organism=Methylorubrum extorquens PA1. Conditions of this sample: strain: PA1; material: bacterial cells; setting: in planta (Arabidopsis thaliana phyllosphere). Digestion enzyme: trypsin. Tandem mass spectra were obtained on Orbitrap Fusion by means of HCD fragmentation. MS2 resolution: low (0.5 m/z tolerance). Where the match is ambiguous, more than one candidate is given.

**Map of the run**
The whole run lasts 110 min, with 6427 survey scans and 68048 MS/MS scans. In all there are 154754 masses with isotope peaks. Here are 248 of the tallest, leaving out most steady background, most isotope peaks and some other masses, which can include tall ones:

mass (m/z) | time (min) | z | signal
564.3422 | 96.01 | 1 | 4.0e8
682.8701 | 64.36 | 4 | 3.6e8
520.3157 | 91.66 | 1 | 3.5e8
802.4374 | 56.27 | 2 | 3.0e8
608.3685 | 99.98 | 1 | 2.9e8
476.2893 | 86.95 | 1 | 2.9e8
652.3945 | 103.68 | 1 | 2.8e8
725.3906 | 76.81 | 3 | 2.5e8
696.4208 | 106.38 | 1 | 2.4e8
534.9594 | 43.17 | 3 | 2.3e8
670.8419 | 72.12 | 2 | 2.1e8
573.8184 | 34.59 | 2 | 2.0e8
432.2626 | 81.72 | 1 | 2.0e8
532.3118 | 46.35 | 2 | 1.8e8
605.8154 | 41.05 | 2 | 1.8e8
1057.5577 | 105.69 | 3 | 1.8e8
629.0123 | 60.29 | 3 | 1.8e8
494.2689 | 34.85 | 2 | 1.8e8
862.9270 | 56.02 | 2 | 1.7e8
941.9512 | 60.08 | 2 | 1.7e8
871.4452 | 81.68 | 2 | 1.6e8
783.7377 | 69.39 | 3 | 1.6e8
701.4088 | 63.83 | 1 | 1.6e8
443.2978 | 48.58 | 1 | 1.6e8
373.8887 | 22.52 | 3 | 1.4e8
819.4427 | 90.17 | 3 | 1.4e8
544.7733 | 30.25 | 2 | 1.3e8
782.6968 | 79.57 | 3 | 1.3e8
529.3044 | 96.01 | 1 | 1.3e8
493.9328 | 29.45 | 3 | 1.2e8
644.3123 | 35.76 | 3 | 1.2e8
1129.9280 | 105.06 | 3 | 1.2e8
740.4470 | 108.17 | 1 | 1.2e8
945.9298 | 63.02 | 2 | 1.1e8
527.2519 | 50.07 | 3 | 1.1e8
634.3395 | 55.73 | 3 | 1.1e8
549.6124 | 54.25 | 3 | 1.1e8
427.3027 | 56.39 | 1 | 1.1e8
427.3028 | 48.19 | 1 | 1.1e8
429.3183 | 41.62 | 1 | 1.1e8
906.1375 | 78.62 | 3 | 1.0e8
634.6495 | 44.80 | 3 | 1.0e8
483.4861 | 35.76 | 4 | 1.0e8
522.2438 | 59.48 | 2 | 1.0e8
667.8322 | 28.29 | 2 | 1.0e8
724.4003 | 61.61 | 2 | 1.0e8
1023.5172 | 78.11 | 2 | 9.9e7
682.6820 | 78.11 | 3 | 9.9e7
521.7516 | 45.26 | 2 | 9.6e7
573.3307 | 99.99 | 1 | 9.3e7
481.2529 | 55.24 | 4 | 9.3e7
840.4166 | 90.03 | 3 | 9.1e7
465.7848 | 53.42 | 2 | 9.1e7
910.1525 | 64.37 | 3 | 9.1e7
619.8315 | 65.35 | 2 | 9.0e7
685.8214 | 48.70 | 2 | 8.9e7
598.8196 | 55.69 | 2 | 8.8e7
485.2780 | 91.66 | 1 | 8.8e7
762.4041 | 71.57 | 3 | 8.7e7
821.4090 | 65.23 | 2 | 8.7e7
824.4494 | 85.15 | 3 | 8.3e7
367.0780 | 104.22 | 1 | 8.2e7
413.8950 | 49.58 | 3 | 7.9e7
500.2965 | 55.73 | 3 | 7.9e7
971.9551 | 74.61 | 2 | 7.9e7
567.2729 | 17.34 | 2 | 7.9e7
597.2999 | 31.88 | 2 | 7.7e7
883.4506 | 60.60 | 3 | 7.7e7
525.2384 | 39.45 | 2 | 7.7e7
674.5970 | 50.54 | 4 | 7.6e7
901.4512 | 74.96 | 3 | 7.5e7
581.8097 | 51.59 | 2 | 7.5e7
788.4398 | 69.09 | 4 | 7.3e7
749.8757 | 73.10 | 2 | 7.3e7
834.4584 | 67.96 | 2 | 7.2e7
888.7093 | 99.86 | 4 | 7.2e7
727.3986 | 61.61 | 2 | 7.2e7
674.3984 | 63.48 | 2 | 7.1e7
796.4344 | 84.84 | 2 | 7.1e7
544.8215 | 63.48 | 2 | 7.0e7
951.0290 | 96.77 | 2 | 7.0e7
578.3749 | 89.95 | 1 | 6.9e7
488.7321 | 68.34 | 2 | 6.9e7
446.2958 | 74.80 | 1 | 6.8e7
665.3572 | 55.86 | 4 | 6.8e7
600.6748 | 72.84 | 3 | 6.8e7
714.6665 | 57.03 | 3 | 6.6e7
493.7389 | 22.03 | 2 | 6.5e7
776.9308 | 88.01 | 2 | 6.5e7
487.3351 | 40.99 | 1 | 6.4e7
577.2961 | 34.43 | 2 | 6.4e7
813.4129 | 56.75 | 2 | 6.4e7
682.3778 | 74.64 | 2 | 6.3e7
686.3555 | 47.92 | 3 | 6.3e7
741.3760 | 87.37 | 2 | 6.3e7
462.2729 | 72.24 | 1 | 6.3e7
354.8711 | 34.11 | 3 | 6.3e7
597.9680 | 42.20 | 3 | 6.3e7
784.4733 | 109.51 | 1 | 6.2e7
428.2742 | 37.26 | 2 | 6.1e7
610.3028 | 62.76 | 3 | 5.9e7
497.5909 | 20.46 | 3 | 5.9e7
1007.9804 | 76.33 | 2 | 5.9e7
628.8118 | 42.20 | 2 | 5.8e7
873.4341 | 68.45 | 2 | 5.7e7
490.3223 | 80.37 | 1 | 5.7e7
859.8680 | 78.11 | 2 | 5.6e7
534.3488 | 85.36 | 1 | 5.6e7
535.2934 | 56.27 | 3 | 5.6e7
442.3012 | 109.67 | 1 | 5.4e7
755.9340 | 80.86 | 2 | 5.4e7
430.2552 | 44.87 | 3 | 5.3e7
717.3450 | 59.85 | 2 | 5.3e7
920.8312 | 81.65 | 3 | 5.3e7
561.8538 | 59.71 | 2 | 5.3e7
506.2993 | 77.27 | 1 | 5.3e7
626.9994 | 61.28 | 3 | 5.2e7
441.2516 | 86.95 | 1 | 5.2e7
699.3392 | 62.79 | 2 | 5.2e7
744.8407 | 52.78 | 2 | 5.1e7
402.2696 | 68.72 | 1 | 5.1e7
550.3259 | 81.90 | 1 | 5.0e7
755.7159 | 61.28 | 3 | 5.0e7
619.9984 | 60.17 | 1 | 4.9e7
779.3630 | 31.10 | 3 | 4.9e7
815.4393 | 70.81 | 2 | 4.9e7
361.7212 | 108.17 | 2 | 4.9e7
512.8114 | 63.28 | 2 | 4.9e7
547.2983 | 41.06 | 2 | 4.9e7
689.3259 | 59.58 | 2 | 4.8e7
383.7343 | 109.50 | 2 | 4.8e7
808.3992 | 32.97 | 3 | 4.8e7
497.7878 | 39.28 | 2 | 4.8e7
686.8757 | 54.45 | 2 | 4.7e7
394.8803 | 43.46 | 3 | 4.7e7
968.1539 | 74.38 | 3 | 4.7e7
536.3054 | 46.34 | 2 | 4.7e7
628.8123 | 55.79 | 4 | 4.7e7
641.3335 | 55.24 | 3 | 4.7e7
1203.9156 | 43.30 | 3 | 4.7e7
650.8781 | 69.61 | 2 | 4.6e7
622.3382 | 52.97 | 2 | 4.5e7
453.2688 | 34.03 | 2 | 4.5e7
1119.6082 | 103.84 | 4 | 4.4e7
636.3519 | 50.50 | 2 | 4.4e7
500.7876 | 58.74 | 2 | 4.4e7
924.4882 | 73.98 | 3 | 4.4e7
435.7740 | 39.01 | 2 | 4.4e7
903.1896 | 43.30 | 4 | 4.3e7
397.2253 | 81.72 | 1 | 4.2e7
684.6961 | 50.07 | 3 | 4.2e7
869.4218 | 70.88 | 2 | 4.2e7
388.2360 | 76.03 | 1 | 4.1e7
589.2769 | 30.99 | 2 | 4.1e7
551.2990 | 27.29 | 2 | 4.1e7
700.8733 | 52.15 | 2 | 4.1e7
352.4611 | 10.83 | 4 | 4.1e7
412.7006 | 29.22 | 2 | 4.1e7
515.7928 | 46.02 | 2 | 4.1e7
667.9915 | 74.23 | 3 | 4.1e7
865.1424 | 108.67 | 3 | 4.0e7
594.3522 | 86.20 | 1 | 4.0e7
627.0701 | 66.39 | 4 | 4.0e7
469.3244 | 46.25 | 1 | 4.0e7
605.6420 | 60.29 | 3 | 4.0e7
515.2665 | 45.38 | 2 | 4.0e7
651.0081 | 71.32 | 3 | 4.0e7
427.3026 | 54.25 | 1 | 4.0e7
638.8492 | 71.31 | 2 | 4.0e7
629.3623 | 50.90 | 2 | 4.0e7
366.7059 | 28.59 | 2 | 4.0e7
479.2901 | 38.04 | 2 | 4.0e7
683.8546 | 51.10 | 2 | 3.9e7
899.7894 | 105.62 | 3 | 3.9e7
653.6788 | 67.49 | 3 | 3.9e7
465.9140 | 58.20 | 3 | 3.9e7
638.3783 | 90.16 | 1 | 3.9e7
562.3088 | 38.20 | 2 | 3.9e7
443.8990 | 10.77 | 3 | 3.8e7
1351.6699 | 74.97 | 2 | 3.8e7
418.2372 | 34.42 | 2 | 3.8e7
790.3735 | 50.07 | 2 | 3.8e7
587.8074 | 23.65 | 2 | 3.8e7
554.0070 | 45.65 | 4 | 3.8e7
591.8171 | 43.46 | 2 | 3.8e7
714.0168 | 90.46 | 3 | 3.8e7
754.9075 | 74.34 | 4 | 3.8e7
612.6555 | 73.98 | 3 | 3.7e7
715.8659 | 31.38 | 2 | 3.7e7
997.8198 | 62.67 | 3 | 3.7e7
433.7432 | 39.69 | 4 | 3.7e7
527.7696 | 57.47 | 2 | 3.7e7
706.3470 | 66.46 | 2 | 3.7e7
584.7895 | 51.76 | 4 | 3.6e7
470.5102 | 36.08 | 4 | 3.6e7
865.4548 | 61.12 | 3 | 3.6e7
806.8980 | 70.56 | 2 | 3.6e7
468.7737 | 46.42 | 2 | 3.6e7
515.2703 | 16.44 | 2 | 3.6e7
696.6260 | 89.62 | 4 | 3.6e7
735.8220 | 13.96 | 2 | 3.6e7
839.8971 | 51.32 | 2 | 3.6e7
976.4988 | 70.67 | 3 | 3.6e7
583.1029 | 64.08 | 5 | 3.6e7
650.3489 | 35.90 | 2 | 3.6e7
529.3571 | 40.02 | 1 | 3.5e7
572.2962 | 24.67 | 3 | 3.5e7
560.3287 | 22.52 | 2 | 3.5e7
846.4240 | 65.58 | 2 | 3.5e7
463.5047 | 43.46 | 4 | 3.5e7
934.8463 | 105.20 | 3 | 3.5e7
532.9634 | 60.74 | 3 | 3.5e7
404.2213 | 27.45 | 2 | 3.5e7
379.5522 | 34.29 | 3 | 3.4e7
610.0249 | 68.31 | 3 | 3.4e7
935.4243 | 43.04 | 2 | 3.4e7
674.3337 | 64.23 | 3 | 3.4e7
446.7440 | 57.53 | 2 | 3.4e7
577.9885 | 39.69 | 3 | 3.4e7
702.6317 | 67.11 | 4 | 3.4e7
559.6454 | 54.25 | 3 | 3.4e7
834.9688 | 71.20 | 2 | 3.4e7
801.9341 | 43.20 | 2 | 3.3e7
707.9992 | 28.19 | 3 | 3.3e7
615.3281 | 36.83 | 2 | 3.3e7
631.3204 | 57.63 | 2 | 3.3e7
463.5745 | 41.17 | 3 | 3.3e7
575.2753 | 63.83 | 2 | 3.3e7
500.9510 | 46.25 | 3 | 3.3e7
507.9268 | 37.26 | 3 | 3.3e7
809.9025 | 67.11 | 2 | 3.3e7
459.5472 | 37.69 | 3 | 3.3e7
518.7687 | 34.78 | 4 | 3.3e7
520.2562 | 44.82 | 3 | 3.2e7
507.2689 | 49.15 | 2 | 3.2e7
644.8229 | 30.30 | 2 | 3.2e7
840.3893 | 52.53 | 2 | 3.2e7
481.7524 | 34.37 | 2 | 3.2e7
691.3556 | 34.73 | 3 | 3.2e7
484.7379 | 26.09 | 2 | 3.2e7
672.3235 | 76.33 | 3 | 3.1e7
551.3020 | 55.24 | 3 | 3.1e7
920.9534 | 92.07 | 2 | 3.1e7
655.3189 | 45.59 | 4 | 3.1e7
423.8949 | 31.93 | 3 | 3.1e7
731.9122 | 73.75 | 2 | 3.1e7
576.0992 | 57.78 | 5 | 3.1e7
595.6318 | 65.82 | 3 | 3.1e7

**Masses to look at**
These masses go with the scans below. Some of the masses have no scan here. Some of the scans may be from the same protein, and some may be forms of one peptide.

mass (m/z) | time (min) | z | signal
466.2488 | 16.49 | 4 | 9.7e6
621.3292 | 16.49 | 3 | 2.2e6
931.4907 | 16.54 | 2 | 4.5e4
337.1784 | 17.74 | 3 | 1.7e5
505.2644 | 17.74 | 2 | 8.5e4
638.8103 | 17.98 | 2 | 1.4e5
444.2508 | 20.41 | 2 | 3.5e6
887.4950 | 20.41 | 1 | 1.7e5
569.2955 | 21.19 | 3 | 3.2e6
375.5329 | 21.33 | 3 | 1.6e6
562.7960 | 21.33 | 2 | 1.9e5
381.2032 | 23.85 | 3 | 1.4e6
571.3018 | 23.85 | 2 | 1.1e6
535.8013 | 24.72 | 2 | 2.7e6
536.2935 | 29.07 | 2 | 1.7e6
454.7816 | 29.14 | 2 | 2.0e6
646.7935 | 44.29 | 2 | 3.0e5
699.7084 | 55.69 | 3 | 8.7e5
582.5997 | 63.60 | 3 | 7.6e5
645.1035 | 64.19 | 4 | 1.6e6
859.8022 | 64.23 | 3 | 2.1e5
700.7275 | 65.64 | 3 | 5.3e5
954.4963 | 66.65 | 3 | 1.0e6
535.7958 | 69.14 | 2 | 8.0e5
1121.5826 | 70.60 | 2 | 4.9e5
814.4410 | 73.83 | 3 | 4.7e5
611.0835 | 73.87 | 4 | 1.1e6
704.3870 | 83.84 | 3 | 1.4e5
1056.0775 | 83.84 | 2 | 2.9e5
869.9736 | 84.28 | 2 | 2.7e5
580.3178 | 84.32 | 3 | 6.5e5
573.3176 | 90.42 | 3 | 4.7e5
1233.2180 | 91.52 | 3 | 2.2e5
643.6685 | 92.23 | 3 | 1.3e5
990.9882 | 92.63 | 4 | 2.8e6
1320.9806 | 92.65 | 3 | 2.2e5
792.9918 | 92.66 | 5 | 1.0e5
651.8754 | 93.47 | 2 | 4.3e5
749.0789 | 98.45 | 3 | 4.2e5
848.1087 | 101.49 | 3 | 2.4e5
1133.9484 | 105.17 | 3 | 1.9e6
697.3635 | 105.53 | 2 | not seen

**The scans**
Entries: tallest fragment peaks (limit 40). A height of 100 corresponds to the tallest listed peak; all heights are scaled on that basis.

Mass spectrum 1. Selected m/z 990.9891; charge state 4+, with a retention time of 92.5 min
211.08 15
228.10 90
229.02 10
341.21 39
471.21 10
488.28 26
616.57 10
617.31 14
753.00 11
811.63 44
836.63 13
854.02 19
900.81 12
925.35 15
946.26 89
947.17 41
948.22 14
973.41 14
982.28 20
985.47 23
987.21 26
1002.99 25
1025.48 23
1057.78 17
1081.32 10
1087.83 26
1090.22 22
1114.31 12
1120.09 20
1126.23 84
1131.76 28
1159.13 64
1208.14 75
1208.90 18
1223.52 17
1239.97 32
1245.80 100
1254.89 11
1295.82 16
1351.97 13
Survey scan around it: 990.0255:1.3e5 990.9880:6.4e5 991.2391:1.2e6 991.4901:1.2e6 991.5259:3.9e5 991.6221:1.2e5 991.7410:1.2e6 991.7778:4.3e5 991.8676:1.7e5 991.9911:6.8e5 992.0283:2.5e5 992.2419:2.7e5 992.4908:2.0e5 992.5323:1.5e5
Matched peaks: 616.57: y11^2, 753.00: y14^2, 854.02: y16^2, 946.26: y18^2, 1002.99: y19^2, 1223.52: y23^2, 228.10: b2, 341.21: b3, 488.28: b4, 211.08: b2-17, 471.21: b4-17, 985.47: b9-18
Best match: VQLFVDADDADAKQLAEQIPSTTSADHGAPFAEIFSR - 90%
From: Methenyltetrahydromethanopterin cyclohydrolase (mch, A0A1P8QVI0, Methylorubrum extorquens)

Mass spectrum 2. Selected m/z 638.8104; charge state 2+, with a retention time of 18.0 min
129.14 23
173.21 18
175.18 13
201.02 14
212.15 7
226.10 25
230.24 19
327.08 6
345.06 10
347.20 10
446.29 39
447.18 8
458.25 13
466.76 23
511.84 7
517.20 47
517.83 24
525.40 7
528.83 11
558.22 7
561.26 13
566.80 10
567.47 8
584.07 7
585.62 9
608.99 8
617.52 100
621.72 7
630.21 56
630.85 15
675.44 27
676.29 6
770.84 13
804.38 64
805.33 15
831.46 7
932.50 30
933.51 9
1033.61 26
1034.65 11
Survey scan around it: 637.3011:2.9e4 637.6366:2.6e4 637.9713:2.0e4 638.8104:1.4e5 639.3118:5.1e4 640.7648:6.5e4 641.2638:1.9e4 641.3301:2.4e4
Matched peaks: 175.18: y1, 347.20: y3, 446.29: y4, 561.26: y5, 675.44: y6, 804.38: y7, 932.50: y8, 466.76: y8^2, 1033.61: y9, 517.20: y9^2, 566.80: y10^2, 831.46: b7, 226.10: b2-18, 327.08: b3-18, 630.21: precursor-18^2, 447.18: y4 13C, 676.29: y6 13C, 805.33: y7 13C, 933.51: y8 13C, 1034.65: y9 13C
Best match: [Carbamyl]-TVTKENDVGDR - 90%
From: Secreted protein (KEC54_17130, A0AAX3WBC0, Methylorubrum extorquens)

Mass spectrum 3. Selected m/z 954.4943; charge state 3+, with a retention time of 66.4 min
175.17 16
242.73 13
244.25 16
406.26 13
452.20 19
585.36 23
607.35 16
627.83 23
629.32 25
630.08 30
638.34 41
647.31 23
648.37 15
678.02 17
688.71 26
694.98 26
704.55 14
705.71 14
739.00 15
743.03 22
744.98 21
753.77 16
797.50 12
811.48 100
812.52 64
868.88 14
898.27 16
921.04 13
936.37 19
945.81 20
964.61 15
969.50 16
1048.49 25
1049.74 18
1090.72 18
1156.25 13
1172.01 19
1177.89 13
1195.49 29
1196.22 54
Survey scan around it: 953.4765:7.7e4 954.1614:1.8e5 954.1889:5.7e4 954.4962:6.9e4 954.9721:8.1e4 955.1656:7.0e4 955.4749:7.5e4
Matched peaks: 811.48: y8, 406.26: y8^2, 969.50: y10, 921.04: y19^2, 647.31: b12^2, 753.77: b14^2, 638.34: b12-18^2, 812.52: y8 13C
Best match: ELGYRDNATTTALVLESGSAPPASVVNK isolated at M+1 - 40% or something unlisted - 60%
From: Methenyltetrahydromethanopterin cyclohydrolase (mch, A0A1P8QVI0, Methylorubrum extorquens), if the peptide is right

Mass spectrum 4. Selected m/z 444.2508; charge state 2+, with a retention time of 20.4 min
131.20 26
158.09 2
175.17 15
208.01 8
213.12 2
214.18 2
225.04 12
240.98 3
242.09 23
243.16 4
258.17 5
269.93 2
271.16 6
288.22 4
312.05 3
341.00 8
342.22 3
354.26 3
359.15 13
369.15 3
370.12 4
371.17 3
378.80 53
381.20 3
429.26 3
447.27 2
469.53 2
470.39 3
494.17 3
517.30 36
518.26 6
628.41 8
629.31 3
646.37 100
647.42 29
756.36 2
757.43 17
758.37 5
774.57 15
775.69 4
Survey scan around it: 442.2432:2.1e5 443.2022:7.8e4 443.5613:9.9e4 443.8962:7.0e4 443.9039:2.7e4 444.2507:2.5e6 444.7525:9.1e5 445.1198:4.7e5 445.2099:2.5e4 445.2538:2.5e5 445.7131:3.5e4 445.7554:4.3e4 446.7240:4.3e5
Matched peaks: 175.17: y1, 288.22: y2, 359.15: y3, 517.30: y5, 646.37: y6, 774.57: y7, 242.09: b2, 371.17: b3, 158.09: y1-17, 271.16: y2-17, 429.26: y4-17, 628.41: y6-18, 756.36: y7-18, 757.43: y7-17, 378.80: y7-18^2, 225.04: b2-17, 354.26: b3-17, 214.18: a2, 518.26: y5 13C, 647.42: y6 13C, 758.37: y7-17 13C, 775.69: y7 13C
Best match: IQEASALR - 99%
From: Lysozyme inhibitor LprI N-terminal domain-containing protein (BK022_18735, A0A1S1P1E2, Methylorubrum extorquens)

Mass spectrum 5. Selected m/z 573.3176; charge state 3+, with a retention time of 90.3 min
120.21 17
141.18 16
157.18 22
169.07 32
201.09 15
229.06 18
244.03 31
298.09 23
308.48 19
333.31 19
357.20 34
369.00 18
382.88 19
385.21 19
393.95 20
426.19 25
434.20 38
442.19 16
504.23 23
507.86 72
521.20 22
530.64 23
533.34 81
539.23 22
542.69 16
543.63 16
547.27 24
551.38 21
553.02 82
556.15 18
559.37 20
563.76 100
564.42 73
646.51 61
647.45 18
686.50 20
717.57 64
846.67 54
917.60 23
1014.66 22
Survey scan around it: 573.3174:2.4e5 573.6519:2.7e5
Matched peaks: 333.31: y3, 434.20: y4, 533.34: y5, 646.51: y6, 717.57: y7, 846.67: y8, 917.60: y9, 1014.66: y10, 507.86: y10^2, 551.38: y11^2, 229.06: b2, 357.20: b4, 686.50: b7-18, 201.09: a2, 120.21: immonium F, 647.45: y6 13C
Best match: IDGALFSPAEAIVTSVK - 99%
From: Methenyltetrahydromethanopterin cyclohydrolase (mch, A0A1P8QVI0, Methylorubrum extorquens)

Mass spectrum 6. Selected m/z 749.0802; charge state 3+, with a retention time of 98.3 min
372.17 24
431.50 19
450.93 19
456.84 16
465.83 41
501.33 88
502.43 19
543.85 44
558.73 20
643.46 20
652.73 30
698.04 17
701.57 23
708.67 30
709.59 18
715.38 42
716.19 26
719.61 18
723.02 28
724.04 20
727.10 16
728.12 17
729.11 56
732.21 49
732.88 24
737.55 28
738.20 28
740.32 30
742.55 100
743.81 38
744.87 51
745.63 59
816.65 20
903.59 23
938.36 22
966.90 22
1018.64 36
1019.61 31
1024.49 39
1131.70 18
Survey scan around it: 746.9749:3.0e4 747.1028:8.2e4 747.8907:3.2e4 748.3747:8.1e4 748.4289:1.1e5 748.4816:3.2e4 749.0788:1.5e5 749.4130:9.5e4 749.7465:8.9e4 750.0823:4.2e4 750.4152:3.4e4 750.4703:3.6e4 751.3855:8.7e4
Matched peaks: 501.33: y5, 701.57: y7, 903.59: y9, 1018.64: y10, 1131.70: y11, 727.10: y14^2, 938.36: y18^2, 966.90: y19^2, 1024.49: y20^2, 465.83: b9^2, 715.38: b14^2, 816.65: y8 or b16^2, 502.43: y5 13C
Best match: TPDGPLVIHALLDSDSLAAALR - 99%
From: Glucan biosynthesis protein D (KEC54_20705, A0AAX3WBR0, Methylorubrum extorquens)

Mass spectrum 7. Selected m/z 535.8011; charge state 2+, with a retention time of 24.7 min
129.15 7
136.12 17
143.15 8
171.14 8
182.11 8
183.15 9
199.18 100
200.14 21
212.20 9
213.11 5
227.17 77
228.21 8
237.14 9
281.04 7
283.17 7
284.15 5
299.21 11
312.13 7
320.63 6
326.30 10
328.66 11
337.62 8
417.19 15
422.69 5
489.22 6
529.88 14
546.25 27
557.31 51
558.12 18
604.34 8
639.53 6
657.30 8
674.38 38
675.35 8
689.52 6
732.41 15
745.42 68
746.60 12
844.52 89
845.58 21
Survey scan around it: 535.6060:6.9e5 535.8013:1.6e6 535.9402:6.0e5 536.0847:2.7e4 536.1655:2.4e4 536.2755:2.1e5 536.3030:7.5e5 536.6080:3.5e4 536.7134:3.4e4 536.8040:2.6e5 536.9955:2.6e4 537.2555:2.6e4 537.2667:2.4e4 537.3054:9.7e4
Matched peaks: 417.19: y4, 546.25: y5, 674.38: y6, 337.62: y6^2, 745.42: y7, 844.52: y8, 422.69: y8^2, 227.17: b2, 326.30: b3, 657.30: y6-17, 328.66: y6-18^2, 199.18: a2, 675.35: y6 13C, 746.60: y7 13C, 845.58: y8 13C
Best match: LIVAQENGAR - 99%
From: Methenyltetrahydromethanopterin cyclohydrolase (mch, A0A1P8QVI0, Methylorubrum extorquens)

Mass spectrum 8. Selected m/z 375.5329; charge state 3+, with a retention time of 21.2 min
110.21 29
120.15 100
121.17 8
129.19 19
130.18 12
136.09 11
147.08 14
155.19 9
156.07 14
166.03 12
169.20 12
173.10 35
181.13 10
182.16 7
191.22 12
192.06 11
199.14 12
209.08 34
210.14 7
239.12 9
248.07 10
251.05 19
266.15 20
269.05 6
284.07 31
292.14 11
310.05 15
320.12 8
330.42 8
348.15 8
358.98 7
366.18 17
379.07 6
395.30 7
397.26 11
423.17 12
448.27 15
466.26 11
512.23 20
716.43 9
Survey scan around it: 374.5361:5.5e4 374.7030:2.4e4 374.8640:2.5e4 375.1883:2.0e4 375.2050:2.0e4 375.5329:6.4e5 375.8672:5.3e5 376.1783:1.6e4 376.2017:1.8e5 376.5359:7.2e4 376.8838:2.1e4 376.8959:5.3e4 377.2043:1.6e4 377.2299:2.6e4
Matched peaks: 147.08: y1, 284.07: y2, 397.26: y3, 199.14: y3^2, 512.23: y4, 330.42: y5^2, 716.43: y6, 358.98: y6^2, 209.08: b2, 310.05: b3, 466.26: b5, 266.15: y2-18, 292.14: b3-18, 181.13: a2, 120.15: immonium F
Best match: AHTVGFDLHK - 99%
From: Methenyltetrahydromethanopterin cyclohydrolase (mch, A0A1P8QVI0, Methylorubrum extorquens)

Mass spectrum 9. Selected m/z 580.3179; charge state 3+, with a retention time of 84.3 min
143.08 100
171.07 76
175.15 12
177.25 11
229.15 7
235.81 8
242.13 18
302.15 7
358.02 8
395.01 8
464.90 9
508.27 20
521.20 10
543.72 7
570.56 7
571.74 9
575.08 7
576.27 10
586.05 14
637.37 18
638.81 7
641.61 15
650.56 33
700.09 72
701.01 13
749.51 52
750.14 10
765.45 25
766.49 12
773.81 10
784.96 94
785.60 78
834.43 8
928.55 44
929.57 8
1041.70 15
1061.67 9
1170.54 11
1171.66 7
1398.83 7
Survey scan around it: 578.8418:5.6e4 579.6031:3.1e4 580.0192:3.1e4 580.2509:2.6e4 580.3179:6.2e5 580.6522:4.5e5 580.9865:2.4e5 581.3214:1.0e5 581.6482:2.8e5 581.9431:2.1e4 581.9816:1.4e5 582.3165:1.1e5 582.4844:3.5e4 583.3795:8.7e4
Matched peaks: 175.15: y1, 508.27: y4, 637.37: y5, 765.45: y6, 928.55: y7, 464.90: y7^2, 1041.70: y8, 521.20: y8^2, 1170.54: y9, 586.05: y9^2, 650.56: y10^2, 1398.83: y11, 700.09: y11^2, 749.51: y12^2, 784.96: y13^2, 834.43: y14^2, 171.07: b2, 242.13: b3, 143.08: a2, 766.49: y6 13C, 929.57: y7 13C, 1171.66: y9 13C
Best match: AVAVVEELYKELGYR - 99%
From: Methenyltetrahydromethanopterin cyclohydrolase (mch, A0A1P8QVI0, Methylorubrum extorquens)

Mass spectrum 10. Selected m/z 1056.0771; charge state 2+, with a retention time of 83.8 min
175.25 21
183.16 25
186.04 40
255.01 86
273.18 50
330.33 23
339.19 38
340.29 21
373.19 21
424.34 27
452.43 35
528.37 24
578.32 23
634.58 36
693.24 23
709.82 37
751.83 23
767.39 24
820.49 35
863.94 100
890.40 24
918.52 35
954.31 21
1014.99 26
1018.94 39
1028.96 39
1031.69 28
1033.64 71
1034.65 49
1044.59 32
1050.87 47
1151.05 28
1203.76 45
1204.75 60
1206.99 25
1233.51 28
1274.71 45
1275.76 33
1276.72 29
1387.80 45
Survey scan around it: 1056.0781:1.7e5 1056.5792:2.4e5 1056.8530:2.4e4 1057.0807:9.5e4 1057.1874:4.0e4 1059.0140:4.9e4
Matched peaks: 175.25: y1, 918.52: y9, 1033.64: y10, 1203.76: y12, 1274.71: y13, 1387.80: y14, 863.94: y18^2, 186.04: b2, 273.18: b3, 528.37: y5-17, 578.32: b6-18, 820.49: b9-17, 1034.65: y10 13C, 1275.76: y13 13C
Best match: GQSLPLGAIAGIDASNTASVIR - 90%
From: Thiamine-phosphate synthase (thiE, A0A2N9AJC4, Methylorubrum extorquens)

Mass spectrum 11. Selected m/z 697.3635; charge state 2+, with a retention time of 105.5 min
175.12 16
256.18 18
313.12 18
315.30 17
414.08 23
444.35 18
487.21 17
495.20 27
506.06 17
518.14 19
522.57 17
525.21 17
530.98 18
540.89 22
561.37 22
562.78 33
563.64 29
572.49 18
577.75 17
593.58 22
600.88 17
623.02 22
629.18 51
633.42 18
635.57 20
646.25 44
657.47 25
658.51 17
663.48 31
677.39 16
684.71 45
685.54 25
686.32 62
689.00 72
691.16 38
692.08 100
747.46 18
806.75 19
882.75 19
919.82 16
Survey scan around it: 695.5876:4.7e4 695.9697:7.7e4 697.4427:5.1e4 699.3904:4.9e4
Matched peaks: -
Best match: unknown

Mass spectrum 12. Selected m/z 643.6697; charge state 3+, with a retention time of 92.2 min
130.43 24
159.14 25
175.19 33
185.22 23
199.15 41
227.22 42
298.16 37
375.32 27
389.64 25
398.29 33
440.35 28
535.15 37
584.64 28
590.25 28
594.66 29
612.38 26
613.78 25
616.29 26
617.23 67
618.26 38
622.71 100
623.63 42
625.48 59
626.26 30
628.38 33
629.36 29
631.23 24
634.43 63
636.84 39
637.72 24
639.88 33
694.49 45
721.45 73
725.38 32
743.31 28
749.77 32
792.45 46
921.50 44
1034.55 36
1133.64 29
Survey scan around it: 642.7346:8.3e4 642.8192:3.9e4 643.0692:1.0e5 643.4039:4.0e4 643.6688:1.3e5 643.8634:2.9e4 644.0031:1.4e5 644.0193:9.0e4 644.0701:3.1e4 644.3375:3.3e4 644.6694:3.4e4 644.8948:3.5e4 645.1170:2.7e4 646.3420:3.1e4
Matched peaks: 175.19: y1, 375.32: y3, 535.15: y4, 721.45: y5, 792.45: y6, 921.50: y7, 1034.55: y8, 1133.64: y9, 227.22: b2, 298.16: b3, 185.22: b4^2, 725.38: b8, 389.64: b9-18^2, 199.15: a2, 159.14: immonium W
Best match: LLAAPSATAVLEAWC[Carbamidomethyl]AER - 99%
From: Uncharacterized protein (KEC54_13445, A0AAX3WMS1, Methylorubrum extorquens)

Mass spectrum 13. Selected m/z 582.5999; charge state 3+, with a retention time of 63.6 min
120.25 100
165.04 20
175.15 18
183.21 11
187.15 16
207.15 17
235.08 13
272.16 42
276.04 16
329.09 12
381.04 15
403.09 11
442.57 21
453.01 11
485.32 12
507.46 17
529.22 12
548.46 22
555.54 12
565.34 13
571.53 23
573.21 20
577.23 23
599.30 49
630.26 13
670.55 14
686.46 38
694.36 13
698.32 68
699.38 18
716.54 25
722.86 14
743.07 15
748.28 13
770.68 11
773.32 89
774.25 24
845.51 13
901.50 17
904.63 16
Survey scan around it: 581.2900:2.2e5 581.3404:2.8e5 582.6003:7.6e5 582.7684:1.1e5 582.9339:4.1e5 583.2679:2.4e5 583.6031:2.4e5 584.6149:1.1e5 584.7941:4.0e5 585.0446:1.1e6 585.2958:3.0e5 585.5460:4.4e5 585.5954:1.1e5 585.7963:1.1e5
Matched peaks: 175.15: y1, 485.32: y3, 716.54: y5, 773.32: y6, 901.50: y7, 381.04: b3, 599.30: b5, 698.32: b6, 845.51: b7, 120.25: immonium F, 699.38: b6 13C, 774.25: y6 13C
Best match: HQDFAVFQGAC[Carbamidomethyl]FYR - 99%
From: Glucan biosynthesis protein D (KEC54_20705, A0AAX3WBR0, Methylorubrum extorquens)

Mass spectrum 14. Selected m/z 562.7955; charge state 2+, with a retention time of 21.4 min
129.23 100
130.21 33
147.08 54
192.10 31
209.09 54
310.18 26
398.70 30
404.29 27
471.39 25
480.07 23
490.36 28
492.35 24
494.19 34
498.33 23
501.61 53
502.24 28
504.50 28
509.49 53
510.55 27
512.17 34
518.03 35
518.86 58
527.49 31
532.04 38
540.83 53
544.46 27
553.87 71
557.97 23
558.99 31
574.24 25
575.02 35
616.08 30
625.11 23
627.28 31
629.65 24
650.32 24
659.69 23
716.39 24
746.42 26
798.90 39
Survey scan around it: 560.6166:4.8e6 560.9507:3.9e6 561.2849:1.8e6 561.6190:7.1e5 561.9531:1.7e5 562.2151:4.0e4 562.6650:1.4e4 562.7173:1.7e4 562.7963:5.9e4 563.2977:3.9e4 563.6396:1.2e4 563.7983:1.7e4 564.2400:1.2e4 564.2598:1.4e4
The same neutral mass as scan 8, at another charge and at about the same time. Shared peaks include scan 8's b2, b3, y1, y4 and y6.
Matched peaks: 147.08: y1, 512.17: y4, 716.39: y6, 527.49: y9^2, 209.09: b2, 310.18: b3, 553.87: precursor-18^2
Best match: AHTVGFDLHK - 99%
From: Methenyltetrahydromethanopterin cyclohydrolase (mch, A0A1P8QVI0, Methylorubrum extorquens)

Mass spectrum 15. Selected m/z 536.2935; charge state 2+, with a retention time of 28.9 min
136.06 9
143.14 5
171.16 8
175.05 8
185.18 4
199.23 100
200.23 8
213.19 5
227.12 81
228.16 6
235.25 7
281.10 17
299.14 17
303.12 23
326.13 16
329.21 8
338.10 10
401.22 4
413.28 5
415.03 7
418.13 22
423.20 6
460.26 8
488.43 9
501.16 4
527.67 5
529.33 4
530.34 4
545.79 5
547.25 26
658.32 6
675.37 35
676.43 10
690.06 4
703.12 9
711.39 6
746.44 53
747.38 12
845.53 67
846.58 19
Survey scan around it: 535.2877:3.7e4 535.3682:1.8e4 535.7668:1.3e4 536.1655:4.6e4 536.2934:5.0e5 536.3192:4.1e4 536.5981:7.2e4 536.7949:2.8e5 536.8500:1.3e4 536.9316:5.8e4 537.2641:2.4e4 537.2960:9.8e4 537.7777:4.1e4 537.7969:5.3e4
Against scan 7, this peptide measures about 0.98 Da heavier. Shared peaks include that scan's b2, b3 and y6^2.
Matched peaks: 175.05: y1, 303.12: y3, 418.13: y4, 547.25: y5, 675.37: y6, 338.10: y6^2, 746.44: y7, 845.53: y8, 423.20: y8^2, 227.12: b2, 326.13: b3, 401.22: y4-17, 529.33: y5-18, 658.32: y6-17, 199.23: a2, 676.43: y6 13C, 747.38: y7 13C, 846.58: y8 13C
Best match: LIVAQEN[Deamidated]GAR - 98%
From: Methenyltetrahydromethanopterin cyclohydrolase (mch, A0A1P8QVI0, Methylorubrum extorquens)

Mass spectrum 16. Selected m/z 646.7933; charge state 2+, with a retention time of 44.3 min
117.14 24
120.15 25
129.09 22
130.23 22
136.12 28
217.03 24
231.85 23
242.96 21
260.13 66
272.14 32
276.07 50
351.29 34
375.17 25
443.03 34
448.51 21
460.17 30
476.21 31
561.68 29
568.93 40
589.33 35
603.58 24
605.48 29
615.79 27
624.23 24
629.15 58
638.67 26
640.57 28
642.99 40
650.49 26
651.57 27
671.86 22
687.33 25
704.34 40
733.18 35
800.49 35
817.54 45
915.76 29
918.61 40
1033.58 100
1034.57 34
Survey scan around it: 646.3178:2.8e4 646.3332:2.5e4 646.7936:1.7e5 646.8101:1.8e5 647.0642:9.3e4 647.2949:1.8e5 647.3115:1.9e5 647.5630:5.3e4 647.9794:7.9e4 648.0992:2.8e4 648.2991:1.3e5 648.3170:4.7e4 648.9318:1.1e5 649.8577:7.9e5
Matched peaks: 589.33: y5, 704.34: y6, 817.54: y7, 918.61: y8, 1033.58: y9, 260.13: b2, 375.17: b3, 476.21: b4, 272.14: y2-18, 687.33: y6-17, 460.17: y4 or y8^2, 1034.57: y9 13C
Best match: VC[Carbamidomethyl]DTLDEIGDR - 99%
From: Lysozyme inhibitor LprI N-terminal domain-containing protein (BK022_18735, A0A1S1P1E2, Methylorubrum extorquens)

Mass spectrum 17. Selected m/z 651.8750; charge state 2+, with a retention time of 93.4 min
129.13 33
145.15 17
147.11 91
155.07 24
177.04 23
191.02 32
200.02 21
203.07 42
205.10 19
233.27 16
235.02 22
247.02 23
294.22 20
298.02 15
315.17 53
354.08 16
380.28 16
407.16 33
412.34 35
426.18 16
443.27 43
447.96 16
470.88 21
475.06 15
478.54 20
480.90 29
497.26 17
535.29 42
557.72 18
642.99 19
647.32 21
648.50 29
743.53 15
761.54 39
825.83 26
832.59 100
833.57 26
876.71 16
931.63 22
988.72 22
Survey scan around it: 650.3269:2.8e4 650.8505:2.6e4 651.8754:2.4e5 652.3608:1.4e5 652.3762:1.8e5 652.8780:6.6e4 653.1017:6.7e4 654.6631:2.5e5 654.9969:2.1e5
Matched peaks: 147.11: y1, 294.22: y2, 407.16: y3, 478.54: y4, 535.29: y5, 648.50: y6, 761.54: y7, 832.59: y8, 931.63: y9, 988.72: y10, 129.13: b2, 200.02: b3, 315.17: b4, 354.08: b5-18, 443.27: a6, 642.99: precursor-18^2, 833.57: y8 13C
Best match: AGADGVALIGALFK - 99%
From: Thiamine-phosphate synthase (thiE, A0A2N9AJC4, Methylorubrum extorquens)

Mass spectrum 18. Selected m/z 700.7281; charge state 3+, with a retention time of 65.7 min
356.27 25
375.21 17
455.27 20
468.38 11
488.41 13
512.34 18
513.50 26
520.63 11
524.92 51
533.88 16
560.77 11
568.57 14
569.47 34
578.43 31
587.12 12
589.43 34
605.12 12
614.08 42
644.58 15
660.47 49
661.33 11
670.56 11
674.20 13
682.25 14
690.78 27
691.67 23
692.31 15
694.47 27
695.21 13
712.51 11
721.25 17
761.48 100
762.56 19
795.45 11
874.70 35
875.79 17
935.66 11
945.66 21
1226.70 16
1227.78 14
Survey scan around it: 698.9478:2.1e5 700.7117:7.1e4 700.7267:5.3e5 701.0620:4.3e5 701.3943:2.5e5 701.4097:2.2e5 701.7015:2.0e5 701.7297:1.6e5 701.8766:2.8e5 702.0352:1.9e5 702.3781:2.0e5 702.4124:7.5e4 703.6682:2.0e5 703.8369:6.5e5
Matched peaks: 375.21: y3, 488.41: y4, 589.43: y5, 660.47: y6, 761.48: y7, 874.70: y8, 945.66: y9, 356.27: b3, 512.34: b4, 795.45: b7, 578.43: b11^2, 1226.70: b12, 614.08: b12^2, 670.56: b13^2, 721.25: b14^2, 644.58: y13-18^2, 533.88: b10-18^2, 569.47: b11-18^2, 661.33: y6 13C, 762.56: y7 13C, 875.79: y8 13C, 1227.78: b12 13C
Best match: LELRPGETSTAAITATLVTR - 99%
From: Glucan biosynthesis protein D (KEC54_20705, A0AAX3WBR0, Methylorubrum extorquens)

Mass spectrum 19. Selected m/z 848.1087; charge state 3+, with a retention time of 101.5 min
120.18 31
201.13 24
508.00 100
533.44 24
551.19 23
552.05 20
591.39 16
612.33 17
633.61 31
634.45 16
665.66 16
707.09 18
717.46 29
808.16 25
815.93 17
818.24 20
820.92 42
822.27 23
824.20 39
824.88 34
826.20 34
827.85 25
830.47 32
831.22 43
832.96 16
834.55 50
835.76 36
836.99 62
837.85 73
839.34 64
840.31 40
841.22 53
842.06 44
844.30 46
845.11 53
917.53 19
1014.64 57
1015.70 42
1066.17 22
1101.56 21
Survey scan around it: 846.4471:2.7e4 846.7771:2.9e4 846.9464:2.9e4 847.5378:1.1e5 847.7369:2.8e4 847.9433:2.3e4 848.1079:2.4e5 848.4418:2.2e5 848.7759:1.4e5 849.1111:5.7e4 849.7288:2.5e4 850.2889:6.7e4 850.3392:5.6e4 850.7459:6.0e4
Against scan 5, the neutral mass is about 824.37 Da heavier. Recurring here: scan 5's y5, y7, y9, y10, y10^2 and y11^2.
Matched peaks: 533.44: y5, 717.46: y7, 917.53: y9, 1014.64: y10, 508.00: y10^2, 1101.56: y11, 551.19: y11^2, 591.39: b11^2, 120.18: immonium F, 1015.70: y10 13C
Best match: VN[Deamidated]GDFYKIDGALFSPAEAIVTSVK - 80% or something unlisted - 20%
From: Methenyltetrahydromethanopterin cyclohydrolase (mch, A0A1P8QVI0, Methylorubrum extorquens), if the peptide is right

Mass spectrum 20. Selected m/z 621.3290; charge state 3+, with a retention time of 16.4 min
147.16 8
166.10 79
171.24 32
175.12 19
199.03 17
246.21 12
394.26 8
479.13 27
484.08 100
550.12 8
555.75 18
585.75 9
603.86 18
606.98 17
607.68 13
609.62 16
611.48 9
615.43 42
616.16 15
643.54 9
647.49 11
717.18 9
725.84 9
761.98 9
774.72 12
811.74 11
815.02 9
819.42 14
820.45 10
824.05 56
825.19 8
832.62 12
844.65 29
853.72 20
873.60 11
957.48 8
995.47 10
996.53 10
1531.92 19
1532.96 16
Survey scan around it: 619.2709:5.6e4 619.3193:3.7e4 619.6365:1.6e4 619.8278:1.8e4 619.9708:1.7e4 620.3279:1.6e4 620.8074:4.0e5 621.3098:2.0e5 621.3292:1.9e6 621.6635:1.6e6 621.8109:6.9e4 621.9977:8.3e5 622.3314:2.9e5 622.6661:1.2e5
Matched peaks: 175.12: y1, 166.10: y2^2, 603.86: y11^2, 647.49: y12^2, 725.84: y13^2, 484.08: y13^3, 832.62: y15^2, 199.03: b2, 1531.92: b15, 844.65: b16^2, 996.53: b10-18, 171.24: a2, 555.75: y10^2 or y15^3, 615.43: precursor-18^3, 1532.96: b15 13C
Best match: VVVDRSPSSSSTTVERR - 90%
From: Secreted protein (KEC54_17130, A0AAX3WBC0, Methylorubrum extorquens)

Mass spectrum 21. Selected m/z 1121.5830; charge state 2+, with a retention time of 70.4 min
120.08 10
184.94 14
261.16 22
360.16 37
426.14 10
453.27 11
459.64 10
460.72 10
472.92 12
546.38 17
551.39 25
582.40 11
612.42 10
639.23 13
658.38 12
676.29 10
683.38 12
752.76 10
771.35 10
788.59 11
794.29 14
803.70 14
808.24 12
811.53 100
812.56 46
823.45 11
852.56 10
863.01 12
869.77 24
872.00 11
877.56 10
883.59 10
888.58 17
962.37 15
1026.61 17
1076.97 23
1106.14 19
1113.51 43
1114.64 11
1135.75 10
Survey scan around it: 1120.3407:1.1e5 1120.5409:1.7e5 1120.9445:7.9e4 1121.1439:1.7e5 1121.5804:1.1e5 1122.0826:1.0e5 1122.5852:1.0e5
Matched peaks: 261.16: y2, 360.16: y3, 546.38: y5, 811.53: y8, 1026.61: y11, 1113.51: y12, 658.38: b7-17, 771.35: b8-17, 812.56: y8 13C, 1114.64: y12 13C
Best match: DNATTTALVLESGSAPPASVVNK - 90%
From: Methenyltetrahydromethanopterin cyclohydrolase (mch, A0A1P8QVI0, Methylorubrum extorquens)

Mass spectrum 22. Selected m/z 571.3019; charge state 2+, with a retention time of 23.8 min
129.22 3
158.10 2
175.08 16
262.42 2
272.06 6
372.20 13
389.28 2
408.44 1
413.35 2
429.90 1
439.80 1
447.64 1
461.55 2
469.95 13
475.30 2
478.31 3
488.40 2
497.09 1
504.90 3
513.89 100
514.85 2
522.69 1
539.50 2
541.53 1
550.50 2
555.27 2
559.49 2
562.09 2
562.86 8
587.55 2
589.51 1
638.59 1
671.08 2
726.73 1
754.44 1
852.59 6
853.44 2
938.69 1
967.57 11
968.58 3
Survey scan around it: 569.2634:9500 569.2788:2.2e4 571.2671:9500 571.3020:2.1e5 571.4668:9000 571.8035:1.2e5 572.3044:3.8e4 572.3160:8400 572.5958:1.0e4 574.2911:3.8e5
Matched peaks: 175.08: y1, 587.55: y5, 478.31: y8^2, 513.89: y9^2, 852.59: b8, 967.57: b9, 272.06: y2-18, 504.90: y9-18^2, 372.20: y3-17 or y6^2, 853.44: b8 13C, 968.58: b9 13C
Best match: DAPDRVVVDR - 99%
From: Secreted protein (KEC54_17130, A0AAX3WBC0, Methylorubrum extorquens)

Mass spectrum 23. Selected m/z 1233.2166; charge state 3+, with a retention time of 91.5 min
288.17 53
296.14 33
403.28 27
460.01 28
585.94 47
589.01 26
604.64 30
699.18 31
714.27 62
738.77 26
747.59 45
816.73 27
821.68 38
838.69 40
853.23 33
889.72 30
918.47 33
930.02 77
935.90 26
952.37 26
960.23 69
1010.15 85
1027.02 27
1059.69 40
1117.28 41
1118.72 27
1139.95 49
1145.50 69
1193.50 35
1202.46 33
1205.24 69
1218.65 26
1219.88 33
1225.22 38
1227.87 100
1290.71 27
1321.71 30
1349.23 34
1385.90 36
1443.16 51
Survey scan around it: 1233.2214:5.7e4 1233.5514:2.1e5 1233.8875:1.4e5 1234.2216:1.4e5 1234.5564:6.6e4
Matched peaks: 288.17: y2, 403.28: y3, 1218.65: y11, 1290.71: y22^2, 589.01: b5, 952.37: b16^2, 1118.72: b19^2, 1349.23: b23^2, 918.47: y24^3 or a8
Best match: VC[Carbamidomethyl]DTLDEIGDRYHEAQDAFEDC[Carbamidomethyl]GADIVSIDLR - 60% or something unlisted - 40%
From: Lysozyme inhibitor LprI N-terminal domain-containing protein (BK022_18735, A0A1S1P1E2, Methylorubrum extorquens), if the peptide is right

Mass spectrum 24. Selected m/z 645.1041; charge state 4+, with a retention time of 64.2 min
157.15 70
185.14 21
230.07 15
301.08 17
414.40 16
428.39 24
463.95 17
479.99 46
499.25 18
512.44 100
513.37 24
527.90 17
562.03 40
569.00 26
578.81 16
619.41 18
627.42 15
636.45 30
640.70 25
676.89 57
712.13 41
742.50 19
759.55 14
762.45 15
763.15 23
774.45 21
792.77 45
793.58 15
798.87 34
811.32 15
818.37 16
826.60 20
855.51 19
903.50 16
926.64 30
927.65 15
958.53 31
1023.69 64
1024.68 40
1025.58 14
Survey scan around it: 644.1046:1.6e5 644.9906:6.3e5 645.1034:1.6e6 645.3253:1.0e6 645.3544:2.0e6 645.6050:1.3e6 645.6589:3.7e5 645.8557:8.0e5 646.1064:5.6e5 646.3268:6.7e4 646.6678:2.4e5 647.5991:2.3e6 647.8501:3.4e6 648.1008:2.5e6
Matched peaks: 499.25: y4, 627.42: y5, 1023.69: y9, 562.03: y10^2, 619.41: y11^2, 712.13: y13^2, 762.45: y14^2, 798.87: y22^3, 185.14: b2, 512.44: b5, 855.51: b8, 428.39: b8^2, 527.90: b10^2, 578.81: b11^2, 157.15: a2 or y1-18, 463.95: b9^2 or y8^2, 826.60: y15^2 or b16^2, 926.64: y8 or b9, 640.70: precursor-18^4, 513.37: b5 13C, 1024.68: y9 13C
Best match: ALGNRPFVAQTANDVPDALKNLPR - 99%
From: Glucan biosynthesis protein D (KEC54_20705, A0AAX3WBR0, Methylorubrum extorquens)

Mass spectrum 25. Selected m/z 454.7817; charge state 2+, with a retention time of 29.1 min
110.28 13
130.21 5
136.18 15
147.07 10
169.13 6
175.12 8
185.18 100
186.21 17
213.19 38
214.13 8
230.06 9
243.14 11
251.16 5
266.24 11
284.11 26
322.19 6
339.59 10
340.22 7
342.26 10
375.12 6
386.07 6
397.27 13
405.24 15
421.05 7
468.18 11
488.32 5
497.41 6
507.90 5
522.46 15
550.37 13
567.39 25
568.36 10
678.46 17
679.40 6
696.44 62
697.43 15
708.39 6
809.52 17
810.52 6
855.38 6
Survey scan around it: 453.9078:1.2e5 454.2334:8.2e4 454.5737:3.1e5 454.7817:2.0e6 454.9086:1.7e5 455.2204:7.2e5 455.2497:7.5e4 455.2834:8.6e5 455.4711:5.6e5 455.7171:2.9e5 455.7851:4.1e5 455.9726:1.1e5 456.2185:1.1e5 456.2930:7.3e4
Matched peaks: 147.07: y1, 284.11: y2, 397.27: y3, 468.18: y4, 567.39: y5, 696.44: y6, 809.52: y7, 405.24: y7^2, 213.19: b2, 342.26: b3, 130.21: y1-17, 266.24: y2-18, 550.37: y5-17, 678.46: y6-18, 185.18: a2, 110.28: immonium H, 568.36: y5 13C, 697.43: y6 13C, 810.52: y7 13C
Best match: VLEVALHK - 99%
From: Methenyltetrahydromethanopterin cyclohydrolase (mch, A0A1P8QVI0, Methylorubrum extorquens)

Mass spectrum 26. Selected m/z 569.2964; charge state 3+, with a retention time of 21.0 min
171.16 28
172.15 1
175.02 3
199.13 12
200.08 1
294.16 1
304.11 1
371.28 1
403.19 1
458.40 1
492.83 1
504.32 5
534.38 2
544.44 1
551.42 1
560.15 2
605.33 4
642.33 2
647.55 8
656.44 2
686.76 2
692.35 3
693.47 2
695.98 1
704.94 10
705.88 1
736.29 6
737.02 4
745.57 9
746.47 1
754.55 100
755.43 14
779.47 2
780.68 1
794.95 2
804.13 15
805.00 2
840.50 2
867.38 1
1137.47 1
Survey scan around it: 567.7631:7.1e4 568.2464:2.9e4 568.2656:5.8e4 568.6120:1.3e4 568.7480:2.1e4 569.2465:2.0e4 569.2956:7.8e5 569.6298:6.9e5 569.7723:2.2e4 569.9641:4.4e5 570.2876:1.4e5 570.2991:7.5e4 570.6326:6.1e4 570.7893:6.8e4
Compared with scan 20, this peptide measures about 156.10 Da lighter. The peaks in common include scan 20's b2 and y1. Moved by the same mass, divided by the ion's charge: scan 20's y13^2 to 647.55 (y12^2 here), y15^2 to 754.55 (y14^2 here).
Matched peaks: 175.02: y1, 504.32: y4, 605.33: y5, 692.35: y6, 779.47: y7, 647.55: y12^2, 704.94: y13^2, 754.55: y14^2, 804.13: y15^2, 199.13: b2, 656.44: b6, 840.50: b8, 745.57: y14-18^2, 736.29: b7-17, 171.16: a2, 693.47: y6 13C
Best match: VVVDRSPSSSSTTVER - 99%
From: Secreted protein (KEC54_17130, A0AAX3WBC0, Methylorubrum extorquens)

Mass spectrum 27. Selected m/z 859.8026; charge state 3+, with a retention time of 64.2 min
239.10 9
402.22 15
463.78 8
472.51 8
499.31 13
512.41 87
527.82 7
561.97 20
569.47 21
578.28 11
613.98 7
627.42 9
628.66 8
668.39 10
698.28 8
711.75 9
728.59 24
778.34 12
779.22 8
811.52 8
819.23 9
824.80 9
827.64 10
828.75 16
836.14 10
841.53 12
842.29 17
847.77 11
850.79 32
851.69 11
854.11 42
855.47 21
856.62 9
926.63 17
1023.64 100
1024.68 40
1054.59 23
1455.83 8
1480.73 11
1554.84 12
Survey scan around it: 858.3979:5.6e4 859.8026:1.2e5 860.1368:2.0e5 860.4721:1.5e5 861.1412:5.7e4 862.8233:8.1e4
Same neutral mass as scan 24, in a different charge state and at about the same time. Shared peaks include scan 24's b5, b8, b10^2, y4, y5, y9, y10^2 and y13^2.
Matched peaks: 499.31: y4, 627.42: y5, 811.52: y7, 1023.64: y9, 561.97: y10^2, 711.75: y13^2, 836.14: y23^3, 512.41: b5, 855.47: b8, 1054.59: b10, 527.82: b10^2, 578.28: b11^2, 613.98: b12^2, 1455.83: b14, 728.59: b14^2, 1554.84: b15, 778.34: b15^2, 926.63: y8 or b9, 854.11: precursor-18^3, 856.62: b8 13C, 1024.68: y9 13C
Best match: ALGNRPFVAQTANDVPDALKNLPR - 90%
From: Glucan biosynthesis protein D (KEC54_20705, A0AAX3WBR0, Methylorubrum extorquens)

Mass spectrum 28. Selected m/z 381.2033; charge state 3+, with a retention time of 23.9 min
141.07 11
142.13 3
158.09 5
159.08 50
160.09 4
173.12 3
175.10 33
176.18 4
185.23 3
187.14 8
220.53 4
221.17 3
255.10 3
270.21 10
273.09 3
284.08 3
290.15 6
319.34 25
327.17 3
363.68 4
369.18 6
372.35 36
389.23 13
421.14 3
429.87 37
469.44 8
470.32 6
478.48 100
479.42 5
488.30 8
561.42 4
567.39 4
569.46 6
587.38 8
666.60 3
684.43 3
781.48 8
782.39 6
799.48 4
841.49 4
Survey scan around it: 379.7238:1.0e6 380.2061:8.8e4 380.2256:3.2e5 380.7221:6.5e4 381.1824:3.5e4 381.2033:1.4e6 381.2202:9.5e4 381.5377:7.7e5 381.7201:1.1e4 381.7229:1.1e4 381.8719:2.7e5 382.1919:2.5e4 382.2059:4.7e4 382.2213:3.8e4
Same neutral mass as scan 22, in a different charge state and at about the same time. The peaks in common include scan 22's y1, y5 and y8^2.
Matched peaks: 175.10: y1, 290.15: y2, 389.23: y3, 488.30: y4, 587.38: y5, 372.35: y6^2, 429.87: y7^2, 478.48: y8^2, 187.14: b2, 284.08: b3, 158.09: y1-17, 273.09: y2-17, 841.49: y7-17, 159.08: a2, 319.34: y8^3 or b6-17^2
Best match: DAPDRVVVDR - 99%
From: Secreted protein (KEC54_17130, A0AAX3WBC0, Methylorubrum extorquens)

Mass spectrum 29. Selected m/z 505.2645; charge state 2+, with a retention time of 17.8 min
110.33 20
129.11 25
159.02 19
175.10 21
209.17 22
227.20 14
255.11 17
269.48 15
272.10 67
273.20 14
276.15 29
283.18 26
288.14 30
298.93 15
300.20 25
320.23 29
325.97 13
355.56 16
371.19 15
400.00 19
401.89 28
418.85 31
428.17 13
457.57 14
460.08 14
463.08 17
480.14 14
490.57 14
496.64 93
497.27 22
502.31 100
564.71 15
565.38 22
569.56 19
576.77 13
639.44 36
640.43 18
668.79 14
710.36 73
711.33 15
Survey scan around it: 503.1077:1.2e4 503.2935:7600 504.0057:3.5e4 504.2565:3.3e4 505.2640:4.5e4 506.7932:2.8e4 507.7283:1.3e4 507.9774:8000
Matched peaks: 175.10: y1, 276.15: y2, 502.31: y4, 639.44: y5, 320.23: y5^2, 710.36: y6, 300.20: b2, 371.19: b3, 272.10: a2, 496.64: precursor-18^2, 640.43: y5 13C, 711.33: y6 13C
Best match: WIAHPETR - 99%
From: Glucan biosynthesis protein D (KEC54_20705, A0AAX3WBR0, Methylorubrum extorquens)

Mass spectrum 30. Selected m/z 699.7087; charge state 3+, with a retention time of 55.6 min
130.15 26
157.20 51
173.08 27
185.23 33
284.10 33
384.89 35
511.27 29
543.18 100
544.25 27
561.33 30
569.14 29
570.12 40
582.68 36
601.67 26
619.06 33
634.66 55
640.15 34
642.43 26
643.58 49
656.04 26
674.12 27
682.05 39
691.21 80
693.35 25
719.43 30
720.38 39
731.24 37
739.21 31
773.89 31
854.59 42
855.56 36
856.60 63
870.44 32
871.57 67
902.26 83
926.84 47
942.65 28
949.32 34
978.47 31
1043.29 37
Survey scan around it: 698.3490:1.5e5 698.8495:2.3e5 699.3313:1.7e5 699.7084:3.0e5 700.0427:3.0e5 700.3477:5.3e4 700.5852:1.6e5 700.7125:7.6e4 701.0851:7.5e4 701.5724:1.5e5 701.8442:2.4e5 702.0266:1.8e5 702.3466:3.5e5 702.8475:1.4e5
Matched peaks: 543.18: y5, 642.43: y6, 871.57: y8, 942.65: y9, 185.23: b2, 130.15: y1-17, 157.20: a2, 544.25: y5 13C
Best match: ALGNRPFVAQTANDVPDALK - 90%
From: Glucan biosynthesis protein D (KEC54_20705, A0AAX3WBR0, Methylorubrum extorquens)

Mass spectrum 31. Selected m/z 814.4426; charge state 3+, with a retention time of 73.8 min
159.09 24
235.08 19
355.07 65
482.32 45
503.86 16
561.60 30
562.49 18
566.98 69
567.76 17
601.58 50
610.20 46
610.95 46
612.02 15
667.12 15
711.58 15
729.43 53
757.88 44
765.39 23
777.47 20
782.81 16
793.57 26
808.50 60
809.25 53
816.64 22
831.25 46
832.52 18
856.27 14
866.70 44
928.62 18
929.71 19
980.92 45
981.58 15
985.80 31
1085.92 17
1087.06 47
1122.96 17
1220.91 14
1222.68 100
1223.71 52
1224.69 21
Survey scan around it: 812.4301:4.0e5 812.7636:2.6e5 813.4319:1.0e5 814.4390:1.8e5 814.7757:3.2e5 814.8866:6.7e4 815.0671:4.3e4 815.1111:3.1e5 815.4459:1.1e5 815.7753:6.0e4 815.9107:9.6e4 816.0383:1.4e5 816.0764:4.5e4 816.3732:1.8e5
Matched peaks: 482.32: y4, 928.62: y8, 985.80: y9, 610.20: y11^2, 1087.06: y20^2, 793.57: b7, 1222.68: b11, 757.88: b14^2, 831.25: b15^2, 866.70: b16^2, 980.92: b18^2, 1085.92: b20^2, 808.50: precursor-18^3, 159.09: immonium W, 1223.71: b11 13C
Best match: IRPEALIWGGEPHGFAVEPLPR - 99%
From: Glucan biosynthesis protein D (KEC54_20705, A0AAX3WBR0, Methylorubrum extorquens)

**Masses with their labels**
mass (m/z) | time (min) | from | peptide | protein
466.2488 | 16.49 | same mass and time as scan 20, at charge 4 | VVVDRSPSSSSTTVERR | Secreted protein (A0AAX3WBC0)
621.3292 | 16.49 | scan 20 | VVVDRSPSSSSTTVERR | Secreted protein (A0AAX3WBC0)
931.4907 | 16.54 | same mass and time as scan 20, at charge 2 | VVVDRSPSSSSTTVERR | Secreted protein (A0AAX3WBC0)
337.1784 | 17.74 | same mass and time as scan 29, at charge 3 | WIAHPETR | Glucan biosynthesis protein D (A0AAX3WBR0)
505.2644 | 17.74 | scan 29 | WIAHPETR | Glucan biosynthesis protein D (A0AAX3WBR0)
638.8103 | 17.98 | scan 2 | [Carbamyl]-TVTKENDVGDR | Secreted protein (A0AAX3WBC0)
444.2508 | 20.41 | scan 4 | IQEASALR | Lysozyme inhibitor LprI N-terminal domain-containing protein (A0A1S1P1E2)
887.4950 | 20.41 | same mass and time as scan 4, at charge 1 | IQEASALR | Lysozyme inhibitor LprI N-terminal domain-containing protein (A0A1S1P1E2)
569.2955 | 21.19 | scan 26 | VVVDRSPSSSSTTVER | Secreted protein (A0AAX3WBC0)
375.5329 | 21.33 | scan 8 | AHTVGFDLHK | mch
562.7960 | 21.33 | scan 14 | AHTVGFDLHK | mch
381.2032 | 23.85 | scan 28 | DAPDRVVVDR | Secreted protein (A0AAX3WBC0)
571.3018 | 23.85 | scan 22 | DAPDRVVVDR | Secreted protein (A0AAX3WBC0)
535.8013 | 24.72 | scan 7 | LIVAQENGAR | mch
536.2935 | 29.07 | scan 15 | LIVAQEN[Deamidated]GAR | mch
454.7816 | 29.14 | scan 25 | VLEVALHK | mch
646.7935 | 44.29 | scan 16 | VC[Carbamidomethyl]DTLDEIGDR | Lysozyme inhibitor LprI N-terminal domain-containing protein (A0A1S1P1E2)
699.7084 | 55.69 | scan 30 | ALGNRPFVAQTANDVPDALK | Glucan biosynthesis protein D (A0AAX3WBR0)
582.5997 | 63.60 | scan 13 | HQDFAVFQGAC[Carbamidomethyl]FYR | Glucan biosynthesis protein D (A0AAX3WBR0)
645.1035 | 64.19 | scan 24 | ALGNRPFVAQTANDVPDALKNLPR | Glucan biosynthesis protein D (A0AAX3WBR0)
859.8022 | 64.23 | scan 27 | ALGNRPFVAQTANDVPDALKNLPR | Glucan biosynthesis protein D (A0AAX3WBR0)
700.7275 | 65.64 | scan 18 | LELRPGETSTAAITATLVTR | Glucan biosynthesis protein D (A0AAX3WBR0)
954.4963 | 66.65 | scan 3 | ELGYRDNATTTALVLESGSAPPASVVNK isolated at M+1 (only a guess) | mch, if the peptide is right
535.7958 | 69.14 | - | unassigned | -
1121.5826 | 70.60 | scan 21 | DNATTTALVLESGSAPPASVVNK | mch
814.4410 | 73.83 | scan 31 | IRPEALIWGGEPHGFAVEPLPR | Glucan biosynthesis protein D (A0AAX3WBR0)
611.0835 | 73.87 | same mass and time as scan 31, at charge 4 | IRPEALIWGGEPHGFAVEPLPR | Glucan biosynthesis protein D (A0AAX3WBR0)
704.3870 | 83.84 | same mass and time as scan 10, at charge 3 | GQSLPLGAIAGIDASNTASVIR | thiE
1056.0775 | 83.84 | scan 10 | GQSLPLGAIAGIDASNTASVIR | thiE
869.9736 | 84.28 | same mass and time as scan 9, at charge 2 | AVAVVEELYKELGYR | mch
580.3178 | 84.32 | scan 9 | AVAVVEELYKELGYR | mch
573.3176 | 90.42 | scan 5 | IDGALFSPAEAIVTSVK | mch
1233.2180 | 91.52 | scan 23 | VC[Carbamidomethyl]DTLDEIGDRYHEAQDAFEDC[Carbamidomethyl]GADIVSIDLR (uncertain) | Lysozyme inhibitor LprI N-terminal domain-containing protein (A0A1S1P1E2), if the peptide is right
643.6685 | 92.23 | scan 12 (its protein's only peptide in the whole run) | LLAAPSATAVLEAWC[Carbamidomethyl]AER | Uncharacterized protein (A0AAX3WMS1) (rests on one peptide)
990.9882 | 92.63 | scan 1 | VQLFVDADDADAKQLAEQIPSTTSADHGAPFAEIFSR | mch
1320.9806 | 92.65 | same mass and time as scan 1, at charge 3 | VQLFVDADDADAKQLAEQIPSTTSADHGAPFAEIFSR | mch
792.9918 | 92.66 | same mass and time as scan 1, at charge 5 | VQLFVDADDADAKQLAEQIPSTTSADHGAPFAEIFSR | mch
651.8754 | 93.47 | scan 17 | AGADGVALIGALFK | thiE
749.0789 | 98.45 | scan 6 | TPDGPLVIHALLDSDSLAAALR | Glucan biosynthesis protein D (A0AAX3WBR0)
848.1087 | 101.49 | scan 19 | VN[Deamidated]GDFYKIDGALFSPAEAIVTSVK (uncertain) | mch, if the peptide is right
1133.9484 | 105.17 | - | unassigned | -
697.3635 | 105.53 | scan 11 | unassigned | -

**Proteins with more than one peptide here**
- Scans 1, 5, 7, 8, 9, 14, 15, 21 and 25: 7 peptides of Methenyltetrahydromethanopterin cyclohydrolase (mch, A0A1P8QVI0, Methylorubrum extorquens). These scans cover residues 30-39, 123-160, 192-209, 243-279 and 287-303 of its 323 residues. Scans 3 and 19 may belong here too.
- Scans 2, 20, 22, 26 and 28: 4 peptides of Secreted protein (KEC54_17130, A0AAX3WBC0, Methylorubrum extorquens). These scans cover residues 30-51 and 61-71 of its 80 residues.
- Scans 4 and 16: 2 peptides of Lysozyme inhibitor LprI N-terminal domain-containing protein (BK022_18735, A0A1S1P1E2, Methylorubrum extorquens). These scans cover residues 39-46 and 61-71 of its 108 residues. Scan 23 may belong here too.
- Scans 6, 13, 18, 24, 27, 29, 30 and 31: 7 peptides of Glucan biosynthesis protein D (KEC54_20705, A0AAX3WBR0, Methylorubrum extorquens). These scans cover residues 66-89, 97-118, 179-192, 232-273 and 502-509 of its 548 residues.
- Scans 10 and 17: 2 peptides of Thiamine-phosphate synthase (thiE, A0A2N9AJC4, Methylorubrum extorquens). These scans cover residues 178-213 of its 241 residues.